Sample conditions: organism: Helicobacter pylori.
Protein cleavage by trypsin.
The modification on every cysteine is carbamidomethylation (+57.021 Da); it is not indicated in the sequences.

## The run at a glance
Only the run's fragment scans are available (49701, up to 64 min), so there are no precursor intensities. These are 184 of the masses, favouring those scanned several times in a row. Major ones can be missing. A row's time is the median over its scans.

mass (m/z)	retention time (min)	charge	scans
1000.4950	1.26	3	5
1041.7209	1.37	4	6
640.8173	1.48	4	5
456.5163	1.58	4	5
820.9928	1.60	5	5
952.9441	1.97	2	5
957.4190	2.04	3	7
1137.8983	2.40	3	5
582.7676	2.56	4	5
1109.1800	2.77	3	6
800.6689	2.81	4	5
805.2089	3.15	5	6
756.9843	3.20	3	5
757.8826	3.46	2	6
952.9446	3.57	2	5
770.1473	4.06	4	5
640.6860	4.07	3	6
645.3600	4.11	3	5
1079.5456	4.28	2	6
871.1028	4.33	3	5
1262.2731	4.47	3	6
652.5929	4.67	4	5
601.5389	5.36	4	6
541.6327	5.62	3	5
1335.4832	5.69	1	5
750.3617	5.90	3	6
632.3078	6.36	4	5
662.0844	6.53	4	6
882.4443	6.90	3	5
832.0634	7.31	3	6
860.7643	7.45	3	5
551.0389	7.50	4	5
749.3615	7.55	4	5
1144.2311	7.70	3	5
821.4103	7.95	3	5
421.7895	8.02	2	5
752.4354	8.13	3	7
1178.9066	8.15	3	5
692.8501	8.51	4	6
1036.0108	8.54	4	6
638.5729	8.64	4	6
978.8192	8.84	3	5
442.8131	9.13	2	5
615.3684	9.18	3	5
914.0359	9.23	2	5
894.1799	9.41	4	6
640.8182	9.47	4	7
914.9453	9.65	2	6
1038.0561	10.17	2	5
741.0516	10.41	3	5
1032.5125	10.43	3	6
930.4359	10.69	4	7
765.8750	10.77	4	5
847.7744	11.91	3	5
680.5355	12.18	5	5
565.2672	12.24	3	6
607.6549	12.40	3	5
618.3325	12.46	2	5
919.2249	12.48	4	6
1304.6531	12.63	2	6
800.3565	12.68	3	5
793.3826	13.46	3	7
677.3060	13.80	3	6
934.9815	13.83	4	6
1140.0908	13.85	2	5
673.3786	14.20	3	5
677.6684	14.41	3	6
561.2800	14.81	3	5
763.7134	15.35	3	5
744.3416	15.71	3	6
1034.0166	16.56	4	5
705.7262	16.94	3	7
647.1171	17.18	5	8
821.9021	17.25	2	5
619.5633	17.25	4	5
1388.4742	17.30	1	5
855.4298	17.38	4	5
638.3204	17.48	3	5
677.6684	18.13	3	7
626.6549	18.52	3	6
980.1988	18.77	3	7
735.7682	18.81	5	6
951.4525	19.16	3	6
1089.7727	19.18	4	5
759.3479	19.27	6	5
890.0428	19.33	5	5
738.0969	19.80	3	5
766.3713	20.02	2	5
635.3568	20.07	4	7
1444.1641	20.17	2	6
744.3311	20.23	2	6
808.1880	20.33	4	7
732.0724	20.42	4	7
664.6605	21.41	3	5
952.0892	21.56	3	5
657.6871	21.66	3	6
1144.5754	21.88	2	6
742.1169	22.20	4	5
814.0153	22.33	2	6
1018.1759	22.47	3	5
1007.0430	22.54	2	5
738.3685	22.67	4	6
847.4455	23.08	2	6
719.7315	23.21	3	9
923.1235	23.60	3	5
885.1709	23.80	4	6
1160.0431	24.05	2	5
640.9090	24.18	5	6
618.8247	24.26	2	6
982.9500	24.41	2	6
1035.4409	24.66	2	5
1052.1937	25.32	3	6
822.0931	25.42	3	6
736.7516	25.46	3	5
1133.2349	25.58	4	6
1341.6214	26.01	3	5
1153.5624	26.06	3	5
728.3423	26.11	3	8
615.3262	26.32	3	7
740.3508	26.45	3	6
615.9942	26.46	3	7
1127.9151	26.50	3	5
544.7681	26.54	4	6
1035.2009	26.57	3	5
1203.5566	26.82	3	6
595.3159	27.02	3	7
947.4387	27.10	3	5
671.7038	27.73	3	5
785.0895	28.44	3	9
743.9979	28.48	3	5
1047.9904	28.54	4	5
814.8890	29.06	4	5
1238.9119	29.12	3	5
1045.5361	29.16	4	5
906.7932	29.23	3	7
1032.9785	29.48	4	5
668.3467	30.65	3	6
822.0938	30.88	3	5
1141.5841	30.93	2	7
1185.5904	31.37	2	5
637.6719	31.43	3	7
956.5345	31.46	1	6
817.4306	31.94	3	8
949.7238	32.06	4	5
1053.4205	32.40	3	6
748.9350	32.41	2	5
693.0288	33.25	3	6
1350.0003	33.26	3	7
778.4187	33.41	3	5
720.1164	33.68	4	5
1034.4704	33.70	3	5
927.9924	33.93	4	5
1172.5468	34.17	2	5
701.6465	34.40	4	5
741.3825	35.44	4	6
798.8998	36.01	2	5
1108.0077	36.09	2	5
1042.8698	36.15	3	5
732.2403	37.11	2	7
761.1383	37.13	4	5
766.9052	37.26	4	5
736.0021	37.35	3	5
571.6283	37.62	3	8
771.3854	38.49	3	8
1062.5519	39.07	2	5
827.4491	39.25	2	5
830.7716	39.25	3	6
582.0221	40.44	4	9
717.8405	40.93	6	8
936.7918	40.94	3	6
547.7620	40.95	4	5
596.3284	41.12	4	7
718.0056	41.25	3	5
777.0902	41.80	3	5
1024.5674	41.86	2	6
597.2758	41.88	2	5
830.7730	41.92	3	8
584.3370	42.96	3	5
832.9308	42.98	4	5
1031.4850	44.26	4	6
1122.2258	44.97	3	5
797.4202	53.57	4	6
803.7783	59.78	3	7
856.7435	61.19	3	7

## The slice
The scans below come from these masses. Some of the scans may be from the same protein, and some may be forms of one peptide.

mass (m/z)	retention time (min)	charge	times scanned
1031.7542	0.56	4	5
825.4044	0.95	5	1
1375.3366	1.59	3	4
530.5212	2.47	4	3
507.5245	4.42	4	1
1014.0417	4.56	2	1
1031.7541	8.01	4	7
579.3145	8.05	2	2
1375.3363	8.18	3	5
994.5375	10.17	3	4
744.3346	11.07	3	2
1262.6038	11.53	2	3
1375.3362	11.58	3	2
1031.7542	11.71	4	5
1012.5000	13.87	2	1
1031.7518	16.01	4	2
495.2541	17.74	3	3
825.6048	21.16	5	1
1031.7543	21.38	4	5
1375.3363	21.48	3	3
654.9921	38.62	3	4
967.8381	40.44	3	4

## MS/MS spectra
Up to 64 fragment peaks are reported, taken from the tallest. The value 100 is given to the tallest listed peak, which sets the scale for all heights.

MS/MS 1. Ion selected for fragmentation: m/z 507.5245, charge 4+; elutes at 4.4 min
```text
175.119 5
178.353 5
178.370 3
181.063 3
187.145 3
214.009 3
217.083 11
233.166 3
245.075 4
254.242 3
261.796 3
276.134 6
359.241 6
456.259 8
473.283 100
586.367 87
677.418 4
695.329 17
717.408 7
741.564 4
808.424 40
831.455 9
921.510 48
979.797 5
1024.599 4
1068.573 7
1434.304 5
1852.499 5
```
Peak assignments:
y1	175.119
a2	217.083
b2	245.075
internal-FQ	276.134
y3	359.241
y4-NH3	456.259
y4	473.283
y5	586.367
b6	695.329
y6	717.408
b7	808.424
y7	831.455
b8	921.510
b9	1068.573
Candidate: DEVTHLILFQNMINALR (near certain)

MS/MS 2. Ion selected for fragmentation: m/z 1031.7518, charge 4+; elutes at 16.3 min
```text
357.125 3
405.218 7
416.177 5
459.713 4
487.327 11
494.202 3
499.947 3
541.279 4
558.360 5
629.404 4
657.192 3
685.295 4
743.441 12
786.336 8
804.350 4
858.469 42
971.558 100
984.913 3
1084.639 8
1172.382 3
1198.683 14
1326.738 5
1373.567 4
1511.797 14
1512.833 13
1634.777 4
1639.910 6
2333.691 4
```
Peak assignments:
internal-SEQA	416.177
y4	487.327
y5	558.360
y6	629.404
b9-H2O	685.295
y7	743.441
b10-H2O	786.336
b10	804.350
y8	858.469
y9	971.558
y10	1084.639
y11	1198.683
y12	1326.738
Candidate: NGTSGASGATGQNGQTYSEQAIQYLQGQQNILN(deam)NAANLLK (very likely)

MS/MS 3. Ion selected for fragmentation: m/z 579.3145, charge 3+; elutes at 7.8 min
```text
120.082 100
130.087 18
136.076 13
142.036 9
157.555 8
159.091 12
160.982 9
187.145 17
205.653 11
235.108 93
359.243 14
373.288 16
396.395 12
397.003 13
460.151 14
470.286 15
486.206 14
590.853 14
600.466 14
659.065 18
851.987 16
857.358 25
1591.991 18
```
Peak assignments: none made
Candidate: unidentified

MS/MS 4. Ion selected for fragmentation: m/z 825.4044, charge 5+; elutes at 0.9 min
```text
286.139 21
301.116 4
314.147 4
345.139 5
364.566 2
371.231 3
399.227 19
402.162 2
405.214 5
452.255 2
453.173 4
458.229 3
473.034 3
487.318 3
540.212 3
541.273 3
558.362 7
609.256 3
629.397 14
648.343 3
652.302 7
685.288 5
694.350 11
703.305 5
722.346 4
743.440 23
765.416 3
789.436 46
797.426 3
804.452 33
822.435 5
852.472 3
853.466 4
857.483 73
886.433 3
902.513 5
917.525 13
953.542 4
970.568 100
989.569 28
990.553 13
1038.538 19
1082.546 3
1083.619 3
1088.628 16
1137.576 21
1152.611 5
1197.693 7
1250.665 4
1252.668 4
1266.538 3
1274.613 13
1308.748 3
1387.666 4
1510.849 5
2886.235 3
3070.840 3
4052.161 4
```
Against scan 2, this peptide measures about 0.99 Da lighter. The peaks in common include that scan's y4, y5, y6 and y7. Moved by the same mass: scan 2's y8 to 857.483, y9 to 970.568, y11 to 1197.693.
Peak assignments:
internal-QGQ	314.147
internal-SEQ	345.139
internal-IQY	405.214
y4	487.318
y5	558.362
y6	629.397
b9-H2O	685.288
b9	703.305
y7	743.440
y8	857.483
y9-NH3	953.542
y9	970.568
y11	1197.693
Candidate: NGTSGASGATGQNGQTYSEQAIQYLQGQQNILNNAANLLK (toss-up)

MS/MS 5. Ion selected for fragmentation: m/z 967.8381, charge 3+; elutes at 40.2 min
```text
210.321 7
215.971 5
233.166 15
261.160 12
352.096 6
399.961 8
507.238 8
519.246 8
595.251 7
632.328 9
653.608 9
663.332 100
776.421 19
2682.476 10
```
Peak assignments:
a2	233.166
b2	261.160
y5	507.238
b4	519.246
b5	632.328
y7	663.332
y8	776.421
Candidate: FIEELLGIGFKDPVEYFQLGVSGSEK (toss-up)

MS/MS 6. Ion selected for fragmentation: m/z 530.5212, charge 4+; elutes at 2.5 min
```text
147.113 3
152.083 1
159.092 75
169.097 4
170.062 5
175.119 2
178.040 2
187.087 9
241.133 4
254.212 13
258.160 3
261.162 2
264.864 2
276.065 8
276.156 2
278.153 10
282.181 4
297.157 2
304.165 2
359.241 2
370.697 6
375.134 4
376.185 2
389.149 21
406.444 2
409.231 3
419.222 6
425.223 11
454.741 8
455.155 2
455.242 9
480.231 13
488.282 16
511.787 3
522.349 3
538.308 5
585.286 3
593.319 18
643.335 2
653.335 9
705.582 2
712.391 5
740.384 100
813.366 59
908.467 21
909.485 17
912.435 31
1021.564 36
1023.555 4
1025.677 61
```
Peak assignments:
y1	147.113
imm(W)	159.092
internal-PA	169.097
internal-LF	261.162
internal-CD	276.065
y2	278.153
internal-PAL	282.181
b5²⁺	297.157
b6²⁺	370.697
internal-VCD	375.134
internal-DLF	376.185
internal-CDL	389.149
b7²⁺	419.222
y3	425.223
b8²⁺	454.741
b8²⁺ M+1	455.242
b4	480.231
y4	538.308
b5	593.319
y5	653.335
a6	712.391
b6	740.384
y6	813.366
b8	908.467
y7	912.435
b9	1021.564
Candidate: RAHDLFPALWVCDLFMK (near certain)

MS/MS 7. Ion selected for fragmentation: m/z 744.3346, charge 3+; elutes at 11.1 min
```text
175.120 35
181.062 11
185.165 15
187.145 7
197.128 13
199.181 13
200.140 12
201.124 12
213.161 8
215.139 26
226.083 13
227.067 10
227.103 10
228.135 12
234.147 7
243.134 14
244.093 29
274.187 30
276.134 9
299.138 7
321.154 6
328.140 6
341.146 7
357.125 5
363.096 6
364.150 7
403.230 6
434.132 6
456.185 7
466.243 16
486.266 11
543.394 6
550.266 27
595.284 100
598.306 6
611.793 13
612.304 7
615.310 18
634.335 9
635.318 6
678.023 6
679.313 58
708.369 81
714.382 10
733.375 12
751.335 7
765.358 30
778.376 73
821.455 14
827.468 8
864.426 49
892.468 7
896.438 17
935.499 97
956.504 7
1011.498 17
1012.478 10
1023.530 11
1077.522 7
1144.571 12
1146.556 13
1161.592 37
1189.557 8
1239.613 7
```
Peak assignments: none made
Candidate: unidentified

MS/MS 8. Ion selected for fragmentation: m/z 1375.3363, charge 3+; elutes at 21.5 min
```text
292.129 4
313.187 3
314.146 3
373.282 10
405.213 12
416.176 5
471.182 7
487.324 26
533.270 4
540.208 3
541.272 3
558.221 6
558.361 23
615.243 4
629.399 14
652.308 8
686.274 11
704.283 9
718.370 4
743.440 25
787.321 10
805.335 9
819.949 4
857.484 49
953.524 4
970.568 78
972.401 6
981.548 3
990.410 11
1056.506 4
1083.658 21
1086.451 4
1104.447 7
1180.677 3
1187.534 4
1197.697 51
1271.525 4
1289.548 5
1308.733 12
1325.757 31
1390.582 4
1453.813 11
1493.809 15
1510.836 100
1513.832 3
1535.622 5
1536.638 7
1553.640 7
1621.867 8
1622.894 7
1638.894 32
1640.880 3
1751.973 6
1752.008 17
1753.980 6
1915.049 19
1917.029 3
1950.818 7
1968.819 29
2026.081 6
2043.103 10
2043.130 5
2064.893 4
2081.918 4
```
Same neutral mass as scan 2, in a different charge state, but 5 min later. A modification may sit on another residue here, which would move the fragments between the two sites. Recurring here: that scan's y4, y5, y6 and y7.
Peak assignments:
internal-QY	292.129
internal-QAI	313.187
internal-QGQ	314.146
y3	373.282
internal-IQY	405.213
internal-SEQA	416.176
b6-H2O	471.182
y4	487.324
internal-QYLQ	533.270
b7-H2O	558.221
y5	558.361
b8-H2O	615.243
y6	629.399
b9-H2O	686.274
b9	704.283
y7	743.440
b10-H2O	787.321
b10	805.335
y15²⁺	819.949
y8	857.484
y9	970.568
b12-H2O	972.401
b12	990.410
y10	1083.658
b13-H2O	1086.451
b13	1104.447
y11-NH3	1180.677
y11	1197.697
b15-H2O	1271.525
b15	1289.548
y12-NH3	1308.733
y12	1325.757
b16	1390.582
y13	1453.813
y14-NH3	1493.809
y14	1510.836
b17-H2O	1535.622
b17	1553.640
y15-NH3	1621.867
y15	1638.894
y16	1751.973
y17	1915.049
b21-H2O	1950.818
b21	1968.819
y18-NH3	2026.081
y18	2043.103
b22-NH3	2064.893
b22	2081.918
Candidate: N(deam)GTSGASGATGQNGQTYSEQAIQYLQGQQNILNNAANLLK (near certain)

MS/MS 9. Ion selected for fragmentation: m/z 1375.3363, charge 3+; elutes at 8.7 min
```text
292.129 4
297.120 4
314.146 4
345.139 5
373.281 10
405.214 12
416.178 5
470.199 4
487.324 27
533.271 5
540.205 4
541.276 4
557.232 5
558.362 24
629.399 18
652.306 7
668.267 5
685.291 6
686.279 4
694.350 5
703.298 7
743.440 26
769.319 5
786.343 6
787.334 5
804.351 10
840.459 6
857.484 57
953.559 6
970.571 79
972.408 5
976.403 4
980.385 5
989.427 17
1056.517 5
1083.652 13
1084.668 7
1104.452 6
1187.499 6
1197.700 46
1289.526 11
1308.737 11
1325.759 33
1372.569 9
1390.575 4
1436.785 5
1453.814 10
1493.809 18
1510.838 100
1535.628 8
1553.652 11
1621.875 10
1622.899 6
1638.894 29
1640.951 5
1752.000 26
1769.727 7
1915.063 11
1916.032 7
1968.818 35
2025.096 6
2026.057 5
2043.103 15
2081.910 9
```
Same precursor as scan 8, but 13 min earlier. A modification may sit on another residue here, which would move the fragments between the two sites. The peaks in common include that scan's y11, y12, y13, y14, y15, y16, y17 and y18.
Peak assignments:
internal-QY	292.129
internal-QGQ	314.146
internal-SEQ	345.139
y3	373.281
internal-IQY	405.214
internal-SEQA	416.178
b6-H2O	470.199
y4	487.324
internal-QYLQ	533.271
b7-H2O	557.232
y5	558.362
y6	629.399
b9-H2O	685.291
b9-NH3	686.279
b9	703.298
y7	743.440
b10-H2O	786.343
b10	804.351
y8-NH3	840.459
y8	857.484
y9	970.571
b12-NH3	972.408
b12	989.427
y10	1083.652
b13	1104.452
y11	1197.700
b15	1289.526
y12-NH3	1308.737
y12	1325.759
b16-H2O	1372.569
b16	1390.575
y13-NH3	1436.785
y13	1453.814
y14-NH3	1493.809
y14	1510.838
b17-H2O	1535.628
b17	1553.652
y15-NH3	1621.875
y15	1638.894
y16	1752.000
b19	1769.727
y17	1915.063
b21	1968.818
y18-NH3	2026.057
y18	2043.103
b22	2081.910
Candidate: NGTSGASGATGQN(deam)GQTYSEQAIQYLQGQQNILNNAANLLK (near certain)

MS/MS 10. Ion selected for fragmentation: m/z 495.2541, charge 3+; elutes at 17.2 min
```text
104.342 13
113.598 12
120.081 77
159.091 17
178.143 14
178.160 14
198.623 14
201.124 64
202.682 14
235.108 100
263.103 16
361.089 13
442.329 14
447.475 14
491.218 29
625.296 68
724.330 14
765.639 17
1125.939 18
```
Peak assignments:
imm(F)	120.081
imm(W)	159.091
a2	235.108
b2	263.103
b4	491.218
y4	625.296
Candidate: DFIDLAALWYEK (very likely)

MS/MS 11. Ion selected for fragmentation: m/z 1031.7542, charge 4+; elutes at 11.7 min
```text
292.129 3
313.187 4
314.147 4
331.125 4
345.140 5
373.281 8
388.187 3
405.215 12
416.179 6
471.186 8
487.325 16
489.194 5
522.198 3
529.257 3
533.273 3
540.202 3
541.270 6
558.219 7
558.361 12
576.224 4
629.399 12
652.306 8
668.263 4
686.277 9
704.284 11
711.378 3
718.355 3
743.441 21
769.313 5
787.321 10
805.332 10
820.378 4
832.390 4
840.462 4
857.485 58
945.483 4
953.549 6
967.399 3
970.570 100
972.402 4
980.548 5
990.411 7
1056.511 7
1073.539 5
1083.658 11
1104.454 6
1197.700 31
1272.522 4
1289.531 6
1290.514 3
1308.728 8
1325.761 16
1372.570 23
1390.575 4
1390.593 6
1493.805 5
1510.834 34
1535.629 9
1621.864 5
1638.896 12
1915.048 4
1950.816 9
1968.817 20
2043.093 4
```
Same neutral mass as scan 8, in a different charge state, but 10 min earlier. Recurring here: that scan's y9, y10, y11, y12, y14, y15, y17 and y18.
Peak assignments:
internal-QY	292.129
internal-QAI	313.187
internal-QGQ	314.147
internal-SEQ	345.140
y3	373.281
internal-IQY	405.215
internal-SEQA	416.179
b6-H2O	471.186
y4	487.325
b6	489.194
internal-QYLQ	533.273
b7-H2O	558.219
y5	558.361
b7	576.224
y6	629.399
b9-H2O	686.277
b9	704.284
y7	743.441
b10-H2O	787.321
b10	805.332
y8-NH3	840.462
y8	857.485
y9-NH3	953.549
y9	970.570
b12-H2O	972.402
b12	990.411
y10	1083.658
b13	1104.454
y11	1197.700
b15-NH3	1272.522
b15	1289.531
y12-NH3	1308.728
y12	1325.761
b16-H2O	1372.570
b16	1390.575
y14-NH3	1493.805
y14	1510.834
b17-H2O	1535.629
y15-NH3	1621.864
y15	1638.896
y17	1915.048
b21-H2O	1950.816
b21	1968.817
y18	2043.093
Candidate: N(deam)GTSGASGATGQNGQTYSEQAIQYLQGQQNILNNAANLLK (near certain)

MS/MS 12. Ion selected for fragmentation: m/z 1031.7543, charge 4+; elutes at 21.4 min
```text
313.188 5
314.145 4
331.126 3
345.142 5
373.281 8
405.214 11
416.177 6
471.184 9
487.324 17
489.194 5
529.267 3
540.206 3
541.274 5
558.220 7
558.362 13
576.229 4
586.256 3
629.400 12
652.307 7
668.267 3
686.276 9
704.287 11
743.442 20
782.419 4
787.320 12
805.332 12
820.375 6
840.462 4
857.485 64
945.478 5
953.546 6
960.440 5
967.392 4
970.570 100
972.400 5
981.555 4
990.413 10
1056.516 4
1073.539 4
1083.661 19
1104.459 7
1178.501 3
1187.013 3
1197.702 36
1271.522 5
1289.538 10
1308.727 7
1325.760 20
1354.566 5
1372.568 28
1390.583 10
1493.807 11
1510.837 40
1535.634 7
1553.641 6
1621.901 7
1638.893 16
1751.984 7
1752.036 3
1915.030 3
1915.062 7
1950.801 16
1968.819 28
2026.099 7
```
Same precursor as scan 11, but 10 min later. Recurring here: scan 11's y8, y9, y10, y11, y12, y14, y15 and y17.
Peak assignments:
internal-QAI	313.188
internal-QGQ	314.145
internal-SEQ	345.142
y3	373.281
internal-IQY	405.214
internal-SEQA	416.177
b6-H2O	471.184
y4	487.324
b6	489.194
b7-H2O	558.220
y5	558.362
b7	576.229
y6	629.400
b9-H2O	686.276
b9	704.287
y7	743.442
b10-H2O	787.320
b10	805.332
y8-NH3	840.462
y8	857.485
y9-NH3	953.546
y9	970.570
b12-H2O	972.400
b12	990.413
y10	1083.661
b13	1104.459
y11	1197.702
b15-H2O	1271.522
b15	1289.538
y12-NH3	1308.727
y12	1325.760
b16-H2O	1372.568
b16	1390.583
y14-NH3	1493.807
y14	1510.837
b17-H2O	1535.634
b17	1553.641
y15	1638.893
y16	1751.984
y17	1915.030
b21-H2O	1950.801
b21	1968.819
Candidate: N(deam)GTSGASGATGQNGQTYSEQAIQYLQGQQNILNNAANLLK (near certain)

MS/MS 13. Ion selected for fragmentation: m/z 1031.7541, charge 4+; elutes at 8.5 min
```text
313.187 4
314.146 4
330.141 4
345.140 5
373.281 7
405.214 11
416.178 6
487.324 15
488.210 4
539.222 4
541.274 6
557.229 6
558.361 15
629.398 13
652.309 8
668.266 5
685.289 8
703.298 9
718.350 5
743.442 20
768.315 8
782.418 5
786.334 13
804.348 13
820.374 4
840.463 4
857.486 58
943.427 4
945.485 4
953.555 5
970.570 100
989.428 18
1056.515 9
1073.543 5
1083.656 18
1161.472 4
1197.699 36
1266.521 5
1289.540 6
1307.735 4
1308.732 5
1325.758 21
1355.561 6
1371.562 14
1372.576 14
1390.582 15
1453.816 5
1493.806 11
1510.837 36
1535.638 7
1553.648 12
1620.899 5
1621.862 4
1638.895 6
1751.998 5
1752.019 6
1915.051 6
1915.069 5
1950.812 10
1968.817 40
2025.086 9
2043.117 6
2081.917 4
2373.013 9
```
The same neutral mass as scan 8, in a different charge state, but 13 min earlier. A modification may sit on another residue here, which would move the fragments between the two sites. The peaks in common include that scan's y10, y11, y12, y13, y14, y15, y17 and y18.
Peak assignments:
internal-QAI	313.187
internal-QGQ	314.146
internal-SEQ	345.140
y3	373.281
internal-IQY	405.214
internal-SEQA	416.178
y4	487.324
b6	488.210
b7-H2O	557.229
y5	558.361
y6	629.398
b9-H2O	685.289
b9	703.298
y7	743.442
b10-H2O	786.334
b10	804.348
y8-NH3	840.463
y8	857.486
y9	970.570
b12	989.428
y10	1083.656
b14	1161.472
y11	1197.699
b15	1289.540
y12-NH3	1308.732
y12	1325.758
b16-H2O	1372.576
b16	1390.582
y13	1453.816
y14-NH3	1493.806
y14	1510.837
b17-H2O	1535.638
b17	1553.648
y15-NH3	1621.862
y15	1638.895
y17	1915.051
b21-H2O	1950.812
b21	1968.817
y18	2043.117
b22	2081.917
b24	2373.013
Candidate: NGTSGASGATGQN(deam)GQTYSEQAIQYLQGQQNILNNAANLLK (very likely)

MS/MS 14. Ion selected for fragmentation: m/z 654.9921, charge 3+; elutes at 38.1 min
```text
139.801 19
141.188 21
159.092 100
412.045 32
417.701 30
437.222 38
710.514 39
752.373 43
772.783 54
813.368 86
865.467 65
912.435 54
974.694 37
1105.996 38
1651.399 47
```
Compared with scan 6, this peptide measures about 156.10 Da lighter. Recurring here: scan 6's y6 and y7. Moved by the same mass: scan 6's b5 to 437.222 (b4 here), b8 to 752.373 (b7 here), b9 to 865.467 (b8 here).
Peak assignments:
imm(W)	159.092
b4	437.222
b7	752.373
y6	813.368
b8	865.467
y7	912.435
Candidate: AHDLFPALWVCDLFMK (very likely)

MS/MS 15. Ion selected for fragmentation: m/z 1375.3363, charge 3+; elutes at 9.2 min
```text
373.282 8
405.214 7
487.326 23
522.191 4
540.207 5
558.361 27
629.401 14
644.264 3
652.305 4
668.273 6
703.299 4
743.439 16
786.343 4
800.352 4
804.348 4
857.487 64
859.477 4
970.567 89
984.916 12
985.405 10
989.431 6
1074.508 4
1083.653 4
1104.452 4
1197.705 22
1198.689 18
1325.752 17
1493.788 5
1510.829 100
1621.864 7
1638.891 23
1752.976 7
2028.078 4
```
The same precursor as scan 8, but 12 min earlier. A modification may sit on another residue here, which would move the fragments between the two sites. Recurring here: that scan's y7, y8, y9, y10, y11, y12, y14 and y15.
Peak assignments:
y3	373.282
internal-IQY	405.214
y4	487.326
y5	558.361
y6	629.401
b9	703.299
y7	743.439
b10-H2O	786.343
b10	804.348
y8	857.487
y9	970.567
b12	989.431
y10	1083.653
b13	1104.452
y11	1197.705
y12	1325.752
y14-NH3	1493.788
y14	1510.829
y15-NH3	1621.864
y15	1638.891
Candidate: NGTSGASGATGQN(deam)GQTYSEQAIQYLQGQQNILNNAANLLK (very likely)

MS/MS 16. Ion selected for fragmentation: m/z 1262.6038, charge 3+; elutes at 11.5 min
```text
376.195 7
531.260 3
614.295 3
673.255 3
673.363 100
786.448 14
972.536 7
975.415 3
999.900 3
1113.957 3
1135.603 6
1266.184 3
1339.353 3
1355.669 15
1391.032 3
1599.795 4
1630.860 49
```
Peak assignments:
y12²⁺	673.363
y14	1630.860
Candidate: VETMGNNAKTETFERESACVWSLHEFISALSNK (toss-up)

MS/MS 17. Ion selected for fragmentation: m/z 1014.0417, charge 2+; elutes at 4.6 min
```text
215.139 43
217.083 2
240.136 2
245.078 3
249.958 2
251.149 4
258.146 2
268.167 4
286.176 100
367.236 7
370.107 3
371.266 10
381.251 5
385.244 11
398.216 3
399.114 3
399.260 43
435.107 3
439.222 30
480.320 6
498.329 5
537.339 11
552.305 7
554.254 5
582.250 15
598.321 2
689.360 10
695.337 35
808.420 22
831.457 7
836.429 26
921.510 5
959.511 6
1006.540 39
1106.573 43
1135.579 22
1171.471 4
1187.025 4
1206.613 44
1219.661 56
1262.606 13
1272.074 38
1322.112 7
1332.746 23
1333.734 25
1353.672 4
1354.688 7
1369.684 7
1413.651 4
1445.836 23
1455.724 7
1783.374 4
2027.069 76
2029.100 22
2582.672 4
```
The same neutral mass as scan 1, at another charge and at about the same time. The peaks in common include that scan's b2, b6, b7, b8 and y7.
Peak assignments:
a2	217.083
b2	245.078
a5	554.254
b5	582.250
b6	695.337
b7	808.420
y7	831.457
b8	921.510
y8	959.511
y9	1106.573
y10	1219.661
y11	1332.746
y12	1445.836
parent	2027.069
Candidate: DEVTHLILFQNMINALR (very likely)

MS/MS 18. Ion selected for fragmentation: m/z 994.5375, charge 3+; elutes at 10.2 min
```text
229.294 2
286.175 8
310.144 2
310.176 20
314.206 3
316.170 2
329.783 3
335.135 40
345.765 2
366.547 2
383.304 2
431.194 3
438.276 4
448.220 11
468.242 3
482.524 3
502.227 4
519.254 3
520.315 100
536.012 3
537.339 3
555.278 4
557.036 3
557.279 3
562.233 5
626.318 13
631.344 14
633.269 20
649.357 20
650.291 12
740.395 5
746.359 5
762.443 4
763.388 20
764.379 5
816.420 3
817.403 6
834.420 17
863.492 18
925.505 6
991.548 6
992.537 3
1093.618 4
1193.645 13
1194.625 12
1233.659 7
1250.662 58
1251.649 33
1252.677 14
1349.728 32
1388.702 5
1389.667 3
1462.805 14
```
Peak assignments:
y2	310.176
internal-ISI	314.206
internal-LMA	316.170
b3	335.135
b4-NH3	431.194
b4	448.220
y4	520.315
b5-NH3	562.233
y5-H2O	631.344
b6-NH3	633.269
y5	649.357
b6	650.291
b7-NH3	746.359
y6	762.443
b7	763.388
b8-H2O	816.420
b8-NH3	817.403
b8	834.420
y7	863.492
y8	991.548
y10	1193.645
y11	1250.662
y12	1349.728
b14-H2O	1388.702
b14-NH3	1389.667
y13	1462.805
Candidate: NGYLMAIAPTSSISILVGTTQTIEPIYK (near certain)

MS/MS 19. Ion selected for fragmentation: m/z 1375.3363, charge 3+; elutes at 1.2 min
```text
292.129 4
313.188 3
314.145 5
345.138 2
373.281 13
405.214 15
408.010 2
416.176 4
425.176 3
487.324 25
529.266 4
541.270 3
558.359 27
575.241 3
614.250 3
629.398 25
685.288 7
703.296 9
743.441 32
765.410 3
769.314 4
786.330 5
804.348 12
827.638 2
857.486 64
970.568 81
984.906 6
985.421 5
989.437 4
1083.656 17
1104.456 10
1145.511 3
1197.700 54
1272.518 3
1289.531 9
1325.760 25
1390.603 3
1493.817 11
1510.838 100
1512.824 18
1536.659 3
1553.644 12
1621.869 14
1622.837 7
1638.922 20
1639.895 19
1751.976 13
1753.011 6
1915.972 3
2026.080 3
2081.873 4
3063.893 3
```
The same precursor as scan 8, but 20 min earlier. A modification may sit on another residue here, which would move the fragments between the two sites. The peaks in common include that scan's y7, y8, y9, y10, y11, y12, y14 and y16.
Peak assignments:
internal-QY	292.129
internal-QAI	313.188
internal-QGQ	314.145
internal-SEQ	345.138
y3	373.281
internal-IQY	405.214
internal-SEQA	416.176
y4	487.324
y5	558.359
b7	575.241
b8-H2O	614.250
y6	629.398
b9-H2O	685.288
b9	703.296
y7	743.441
b10-H2O	786.330
b10	804.348
y8	857.486
y9	970.568
b12	989.437
y10	1083.656
b13	1104.456
y11	1197.700
b15-NH3	1272.518
b15	1289.531
y12	1325.760
b16	1390.603
y14-NH3	1493.817
y14	1510.838
b17	1553.644
y15-NH3	1621.869
y16	1751.976
y18-NH3	2026.080
b22	2081.873
Candidate: NGTSGASGATGQN(deam)GQTYSEQAIQYLQGQQNILNNAANLLK (near certain)

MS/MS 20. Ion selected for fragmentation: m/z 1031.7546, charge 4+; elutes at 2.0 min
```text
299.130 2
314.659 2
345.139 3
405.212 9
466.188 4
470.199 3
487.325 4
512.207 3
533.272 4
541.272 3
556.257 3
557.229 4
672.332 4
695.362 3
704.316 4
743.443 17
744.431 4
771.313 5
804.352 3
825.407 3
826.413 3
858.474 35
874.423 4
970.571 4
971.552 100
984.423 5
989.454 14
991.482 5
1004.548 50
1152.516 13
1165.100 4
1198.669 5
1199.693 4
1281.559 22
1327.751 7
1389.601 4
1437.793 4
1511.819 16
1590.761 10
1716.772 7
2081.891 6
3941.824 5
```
Peak assignments:
internal-SEQ	345.139
internal-IQY	405.212
b6-H2O	470.199
y4	487.325
internal-QYLQ	533.272
b7-H2O	557.229
y7	743.443
b10	804.352
y8	858.474
y9	971.552
b16	1389.601
y14	1511.819
Candidate: NGTSGASGATGQNGQTYSEQAIQYLQGQQNILN(deam)NAANLLK (toss-up); else NGTSGASGATGQNGQTYSEQAIQYLQGQQNILNN(deam)AANLLK (long shot)
Localization is not certain.

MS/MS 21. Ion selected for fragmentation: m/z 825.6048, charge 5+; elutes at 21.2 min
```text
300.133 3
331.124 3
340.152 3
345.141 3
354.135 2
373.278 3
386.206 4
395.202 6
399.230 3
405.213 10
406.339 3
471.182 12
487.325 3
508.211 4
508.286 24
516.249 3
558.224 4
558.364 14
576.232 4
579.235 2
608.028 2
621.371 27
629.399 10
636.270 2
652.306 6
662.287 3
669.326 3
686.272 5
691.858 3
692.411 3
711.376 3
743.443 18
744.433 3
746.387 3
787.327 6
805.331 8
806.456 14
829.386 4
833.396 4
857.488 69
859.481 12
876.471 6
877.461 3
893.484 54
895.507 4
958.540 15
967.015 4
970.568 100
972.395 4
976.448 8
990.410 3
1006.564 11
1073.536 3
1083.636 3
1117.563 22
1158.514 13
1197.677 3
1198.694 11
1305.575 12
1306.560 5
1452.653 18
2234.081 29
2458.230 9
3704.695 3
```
The same neutral mass as scan 11, in a different charge state, but 9 min later. The peaks in common include scan 11's y4, y5, y6, y7, y8, y9, y10 and y11.
Peak assignments:
internal-GQN	300.133
internal-SEQ	345.141
y3	373.278
internal-IQY	405.213
b6-H2O	471.182
y4	487.325
b7-H2O	558.224
y5	558.364
b7	576.232
y6	629.399
b9-H2O	686.272
y7	743.443
b10-H2O	787.327
b10	805.331
y8	857.488
y9	970.568
b12-H2O	972.395
b12	990.410
y10	1083.636
y11	1197.677
Candidate: N(deam)GTSGASGATGQNGQTYSEQAIQYLQGQQNILNNAANLLK (very likely)

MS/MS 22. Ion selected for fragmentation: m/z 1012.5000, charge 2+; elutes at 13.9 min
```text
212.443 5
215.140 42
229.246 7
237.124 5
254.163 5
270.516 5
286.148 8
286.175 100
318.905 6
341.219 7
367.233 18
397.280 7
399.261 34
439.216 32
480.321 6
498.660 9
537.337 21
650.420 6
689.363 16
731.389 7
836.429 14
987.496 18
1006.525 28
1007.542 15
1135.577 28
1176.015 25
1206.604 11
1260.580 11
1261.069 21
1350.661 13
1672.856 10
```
Peak assignments: none made
Candidate: unidentified

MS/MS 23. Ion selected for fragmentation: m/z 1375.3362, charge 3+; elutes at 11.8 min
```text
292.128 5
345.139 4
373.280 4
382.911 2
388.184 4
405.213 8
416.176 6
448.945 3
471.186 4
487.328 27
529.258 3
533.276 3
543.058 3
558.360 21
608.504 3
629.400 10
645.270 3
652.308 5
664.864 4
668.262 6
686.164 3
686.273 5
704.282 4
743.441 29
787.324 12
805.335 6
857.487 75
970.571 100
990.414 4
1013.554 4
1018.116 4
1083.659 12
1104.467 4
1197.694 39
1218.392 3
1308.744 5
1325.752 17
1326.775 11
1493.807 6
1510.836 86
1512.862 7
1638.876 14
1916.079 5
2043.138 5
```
Same precursor as scan 8, but 10 min earlier. Shared peaks include scan 8's y8, y9, y10, y11, y12, y14, y15 and y18.
Peak assignments:
internal-QY	292.128
internal-SEQ	345.139
y3	373.280
internal-IQY	405.213
internal-SEQA	416.176
b6-H2O	471.186
y4	487.328
internal-QYLQ	533.276
y5	558.360
y6	629.400
b9-H2O	686.273
b9	704.282
y7	743.441
b10-H2O	787.324
b10	805.335
y8	857.487
y9	970.571
b12	990.414
y18-NH3²⁺	1013.554
y10	1083.659
b13	1104.467
y11	1197.694
y12-NH3	1308.744
y12	1325.752
y14-NH3	1493.807
y14	1510.836
y15	1638.876
y18	2043.138
Candidate: N(deam)GTSGASGATGQNGQTYSEQAIQYLQGQQNILNNAANLLK (very likely)

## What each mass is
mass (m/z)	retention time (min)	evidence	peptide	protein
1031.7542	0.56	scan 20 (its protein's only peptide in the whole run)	NGTSGASGATGQNGQTYSEQAIQYLQGQQNILN(deam)NAANLLK (only a guess)	Outer membrane porin and adhesin HopC putative signal peptide (A0A377RUY5), if the peptide is right (rests on one peptide)
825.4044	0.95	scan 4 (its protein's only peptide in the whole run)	NGTSGASGATGQNGQTYSEQAIQYLQGQQNILNNAANLLK (uncertain)	Outer membrane porin and adhesin HopC putative signal peptide (A0A377RUY5), if the peptide is right (rests on one peptide)
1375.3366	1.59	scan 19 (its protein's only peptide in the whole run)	NGTSGASGATGQN(deam)GQTYSEQAIQYLQGQQNILNNAANLLK	Outer membrane porin and adhesin HopC putative signal peptide (A0A377RUY5) (rests on one peptide)
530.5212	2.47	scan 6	RAHDLFPALWVCDLFMK	nrdA
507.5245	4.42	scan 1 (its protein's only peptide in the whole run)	DEVTHLILFQNMINALR	nrdB (rests on one peptide)
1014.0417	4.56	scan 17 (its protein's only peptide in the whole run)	DEVTHLILFQNMINALR	nrdB (rests on one peptide)
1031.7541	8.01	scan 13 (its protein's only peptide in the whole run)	NGTSGASGATGQN(deam)GQTYSEQAIQYLQGQQNILNNAANLLK	Outer membrane porin and adhesin HopC putative signal peptide (A0A377RUY5) (rests on one peptide)
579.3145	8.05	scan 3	not assigned	-
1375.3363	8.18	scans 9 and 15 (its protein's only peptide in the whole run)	NGTSGASGATGQN(deam)GQTYSEQAIQYLQGQQNILNNAANLLK	Outer membrane porin and adhesin HopC putative signal peptide (A0A377RUY5) (rests on one peptide)
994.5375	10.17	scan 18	NGYLMAIAPTSSISILVGTTQTIEPIYK	nrdA
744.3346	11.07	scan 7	not assigned	-
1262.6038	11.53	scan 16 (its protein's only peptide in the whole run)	VETMGNNAKTETFERESACVWSLHEFISALSNK (only a guess)	Type III restriction-modification system restriction subunit (A0A377RLR8), if the peptide is right (rests on one peptide)
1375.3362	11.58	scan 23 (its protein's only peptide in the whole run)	N(deam)GTSGASGATGQNGQTYSEQAIQYLQGQQNILNNAANLLK	Outer membrane porin and adhesin HopC putative signal peptide (A0A377RUY5) (rests on one peptide)
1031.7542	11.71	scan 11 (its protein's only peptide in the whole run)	N(deam)GTSGASGATGQNGQTYSEQAIQYLQGQQNILNNAANLLK	Outer membrane porin and adhesin HopC putative signal peptide (A0A377RUY5) (rests on one peptide)
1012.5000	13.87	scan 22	not assigned	-
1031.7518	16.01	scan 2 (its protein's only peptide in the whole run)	NGTSGASGATGQNGQTYSEQAIQYLQGQQNILN(deam)NAANLLK	Outer membrane porin and adhesin HopC putative signal peptide (A0A377RUY5) (rests on one peptide)
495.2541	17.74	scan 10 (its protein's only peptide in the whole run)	DFIDLAALWYEK	mqnA (rests on one peptide)
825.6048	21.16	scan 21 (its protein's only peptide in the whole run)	N(deam)GTSGASGATGQNGQTYSEQAIQYLQGQQNILNNAANLLK	Outer membrane porin and adhesin HopC putative signal peptide (A0A377RUY5) (rests on one peptide)
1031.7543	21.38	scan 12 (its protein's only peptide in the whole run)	N(deam)GTSGASGATGQNGQTYSEQAIQYLQGQQNILNNAANLLK	Outer membrane porin and adhesin HopC putative signal peptide (A0A377RUY5) (rests on one peptide)
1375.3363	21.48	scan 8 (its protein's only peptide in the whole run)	N(deam)GTSGASGATGQNGQTYSEQAIQYLQGQQNILNNAANLLK	Outer membrane porin and adhesin HopC putative signal peptide (A0A377RUY5) (rests on one peptide)
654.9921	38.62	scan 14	AHDLFPALWVCDLFMK	nrdA
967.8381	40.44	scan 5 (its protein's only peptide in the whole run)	FIEELLGIGFKDPVEYFQLGVSGSEK (uncertain)	a variant or close relative of cysS, if the peptide is right (rests on one peptide)

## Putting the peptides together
- Scans 6, 14 and 18: 3 peptides of Ribonucleoside-diphosphate reductase subunit alpha (nrdA, Q9ZLF9). These scans cover residues 320-336 and 651-678 of its 788 residues.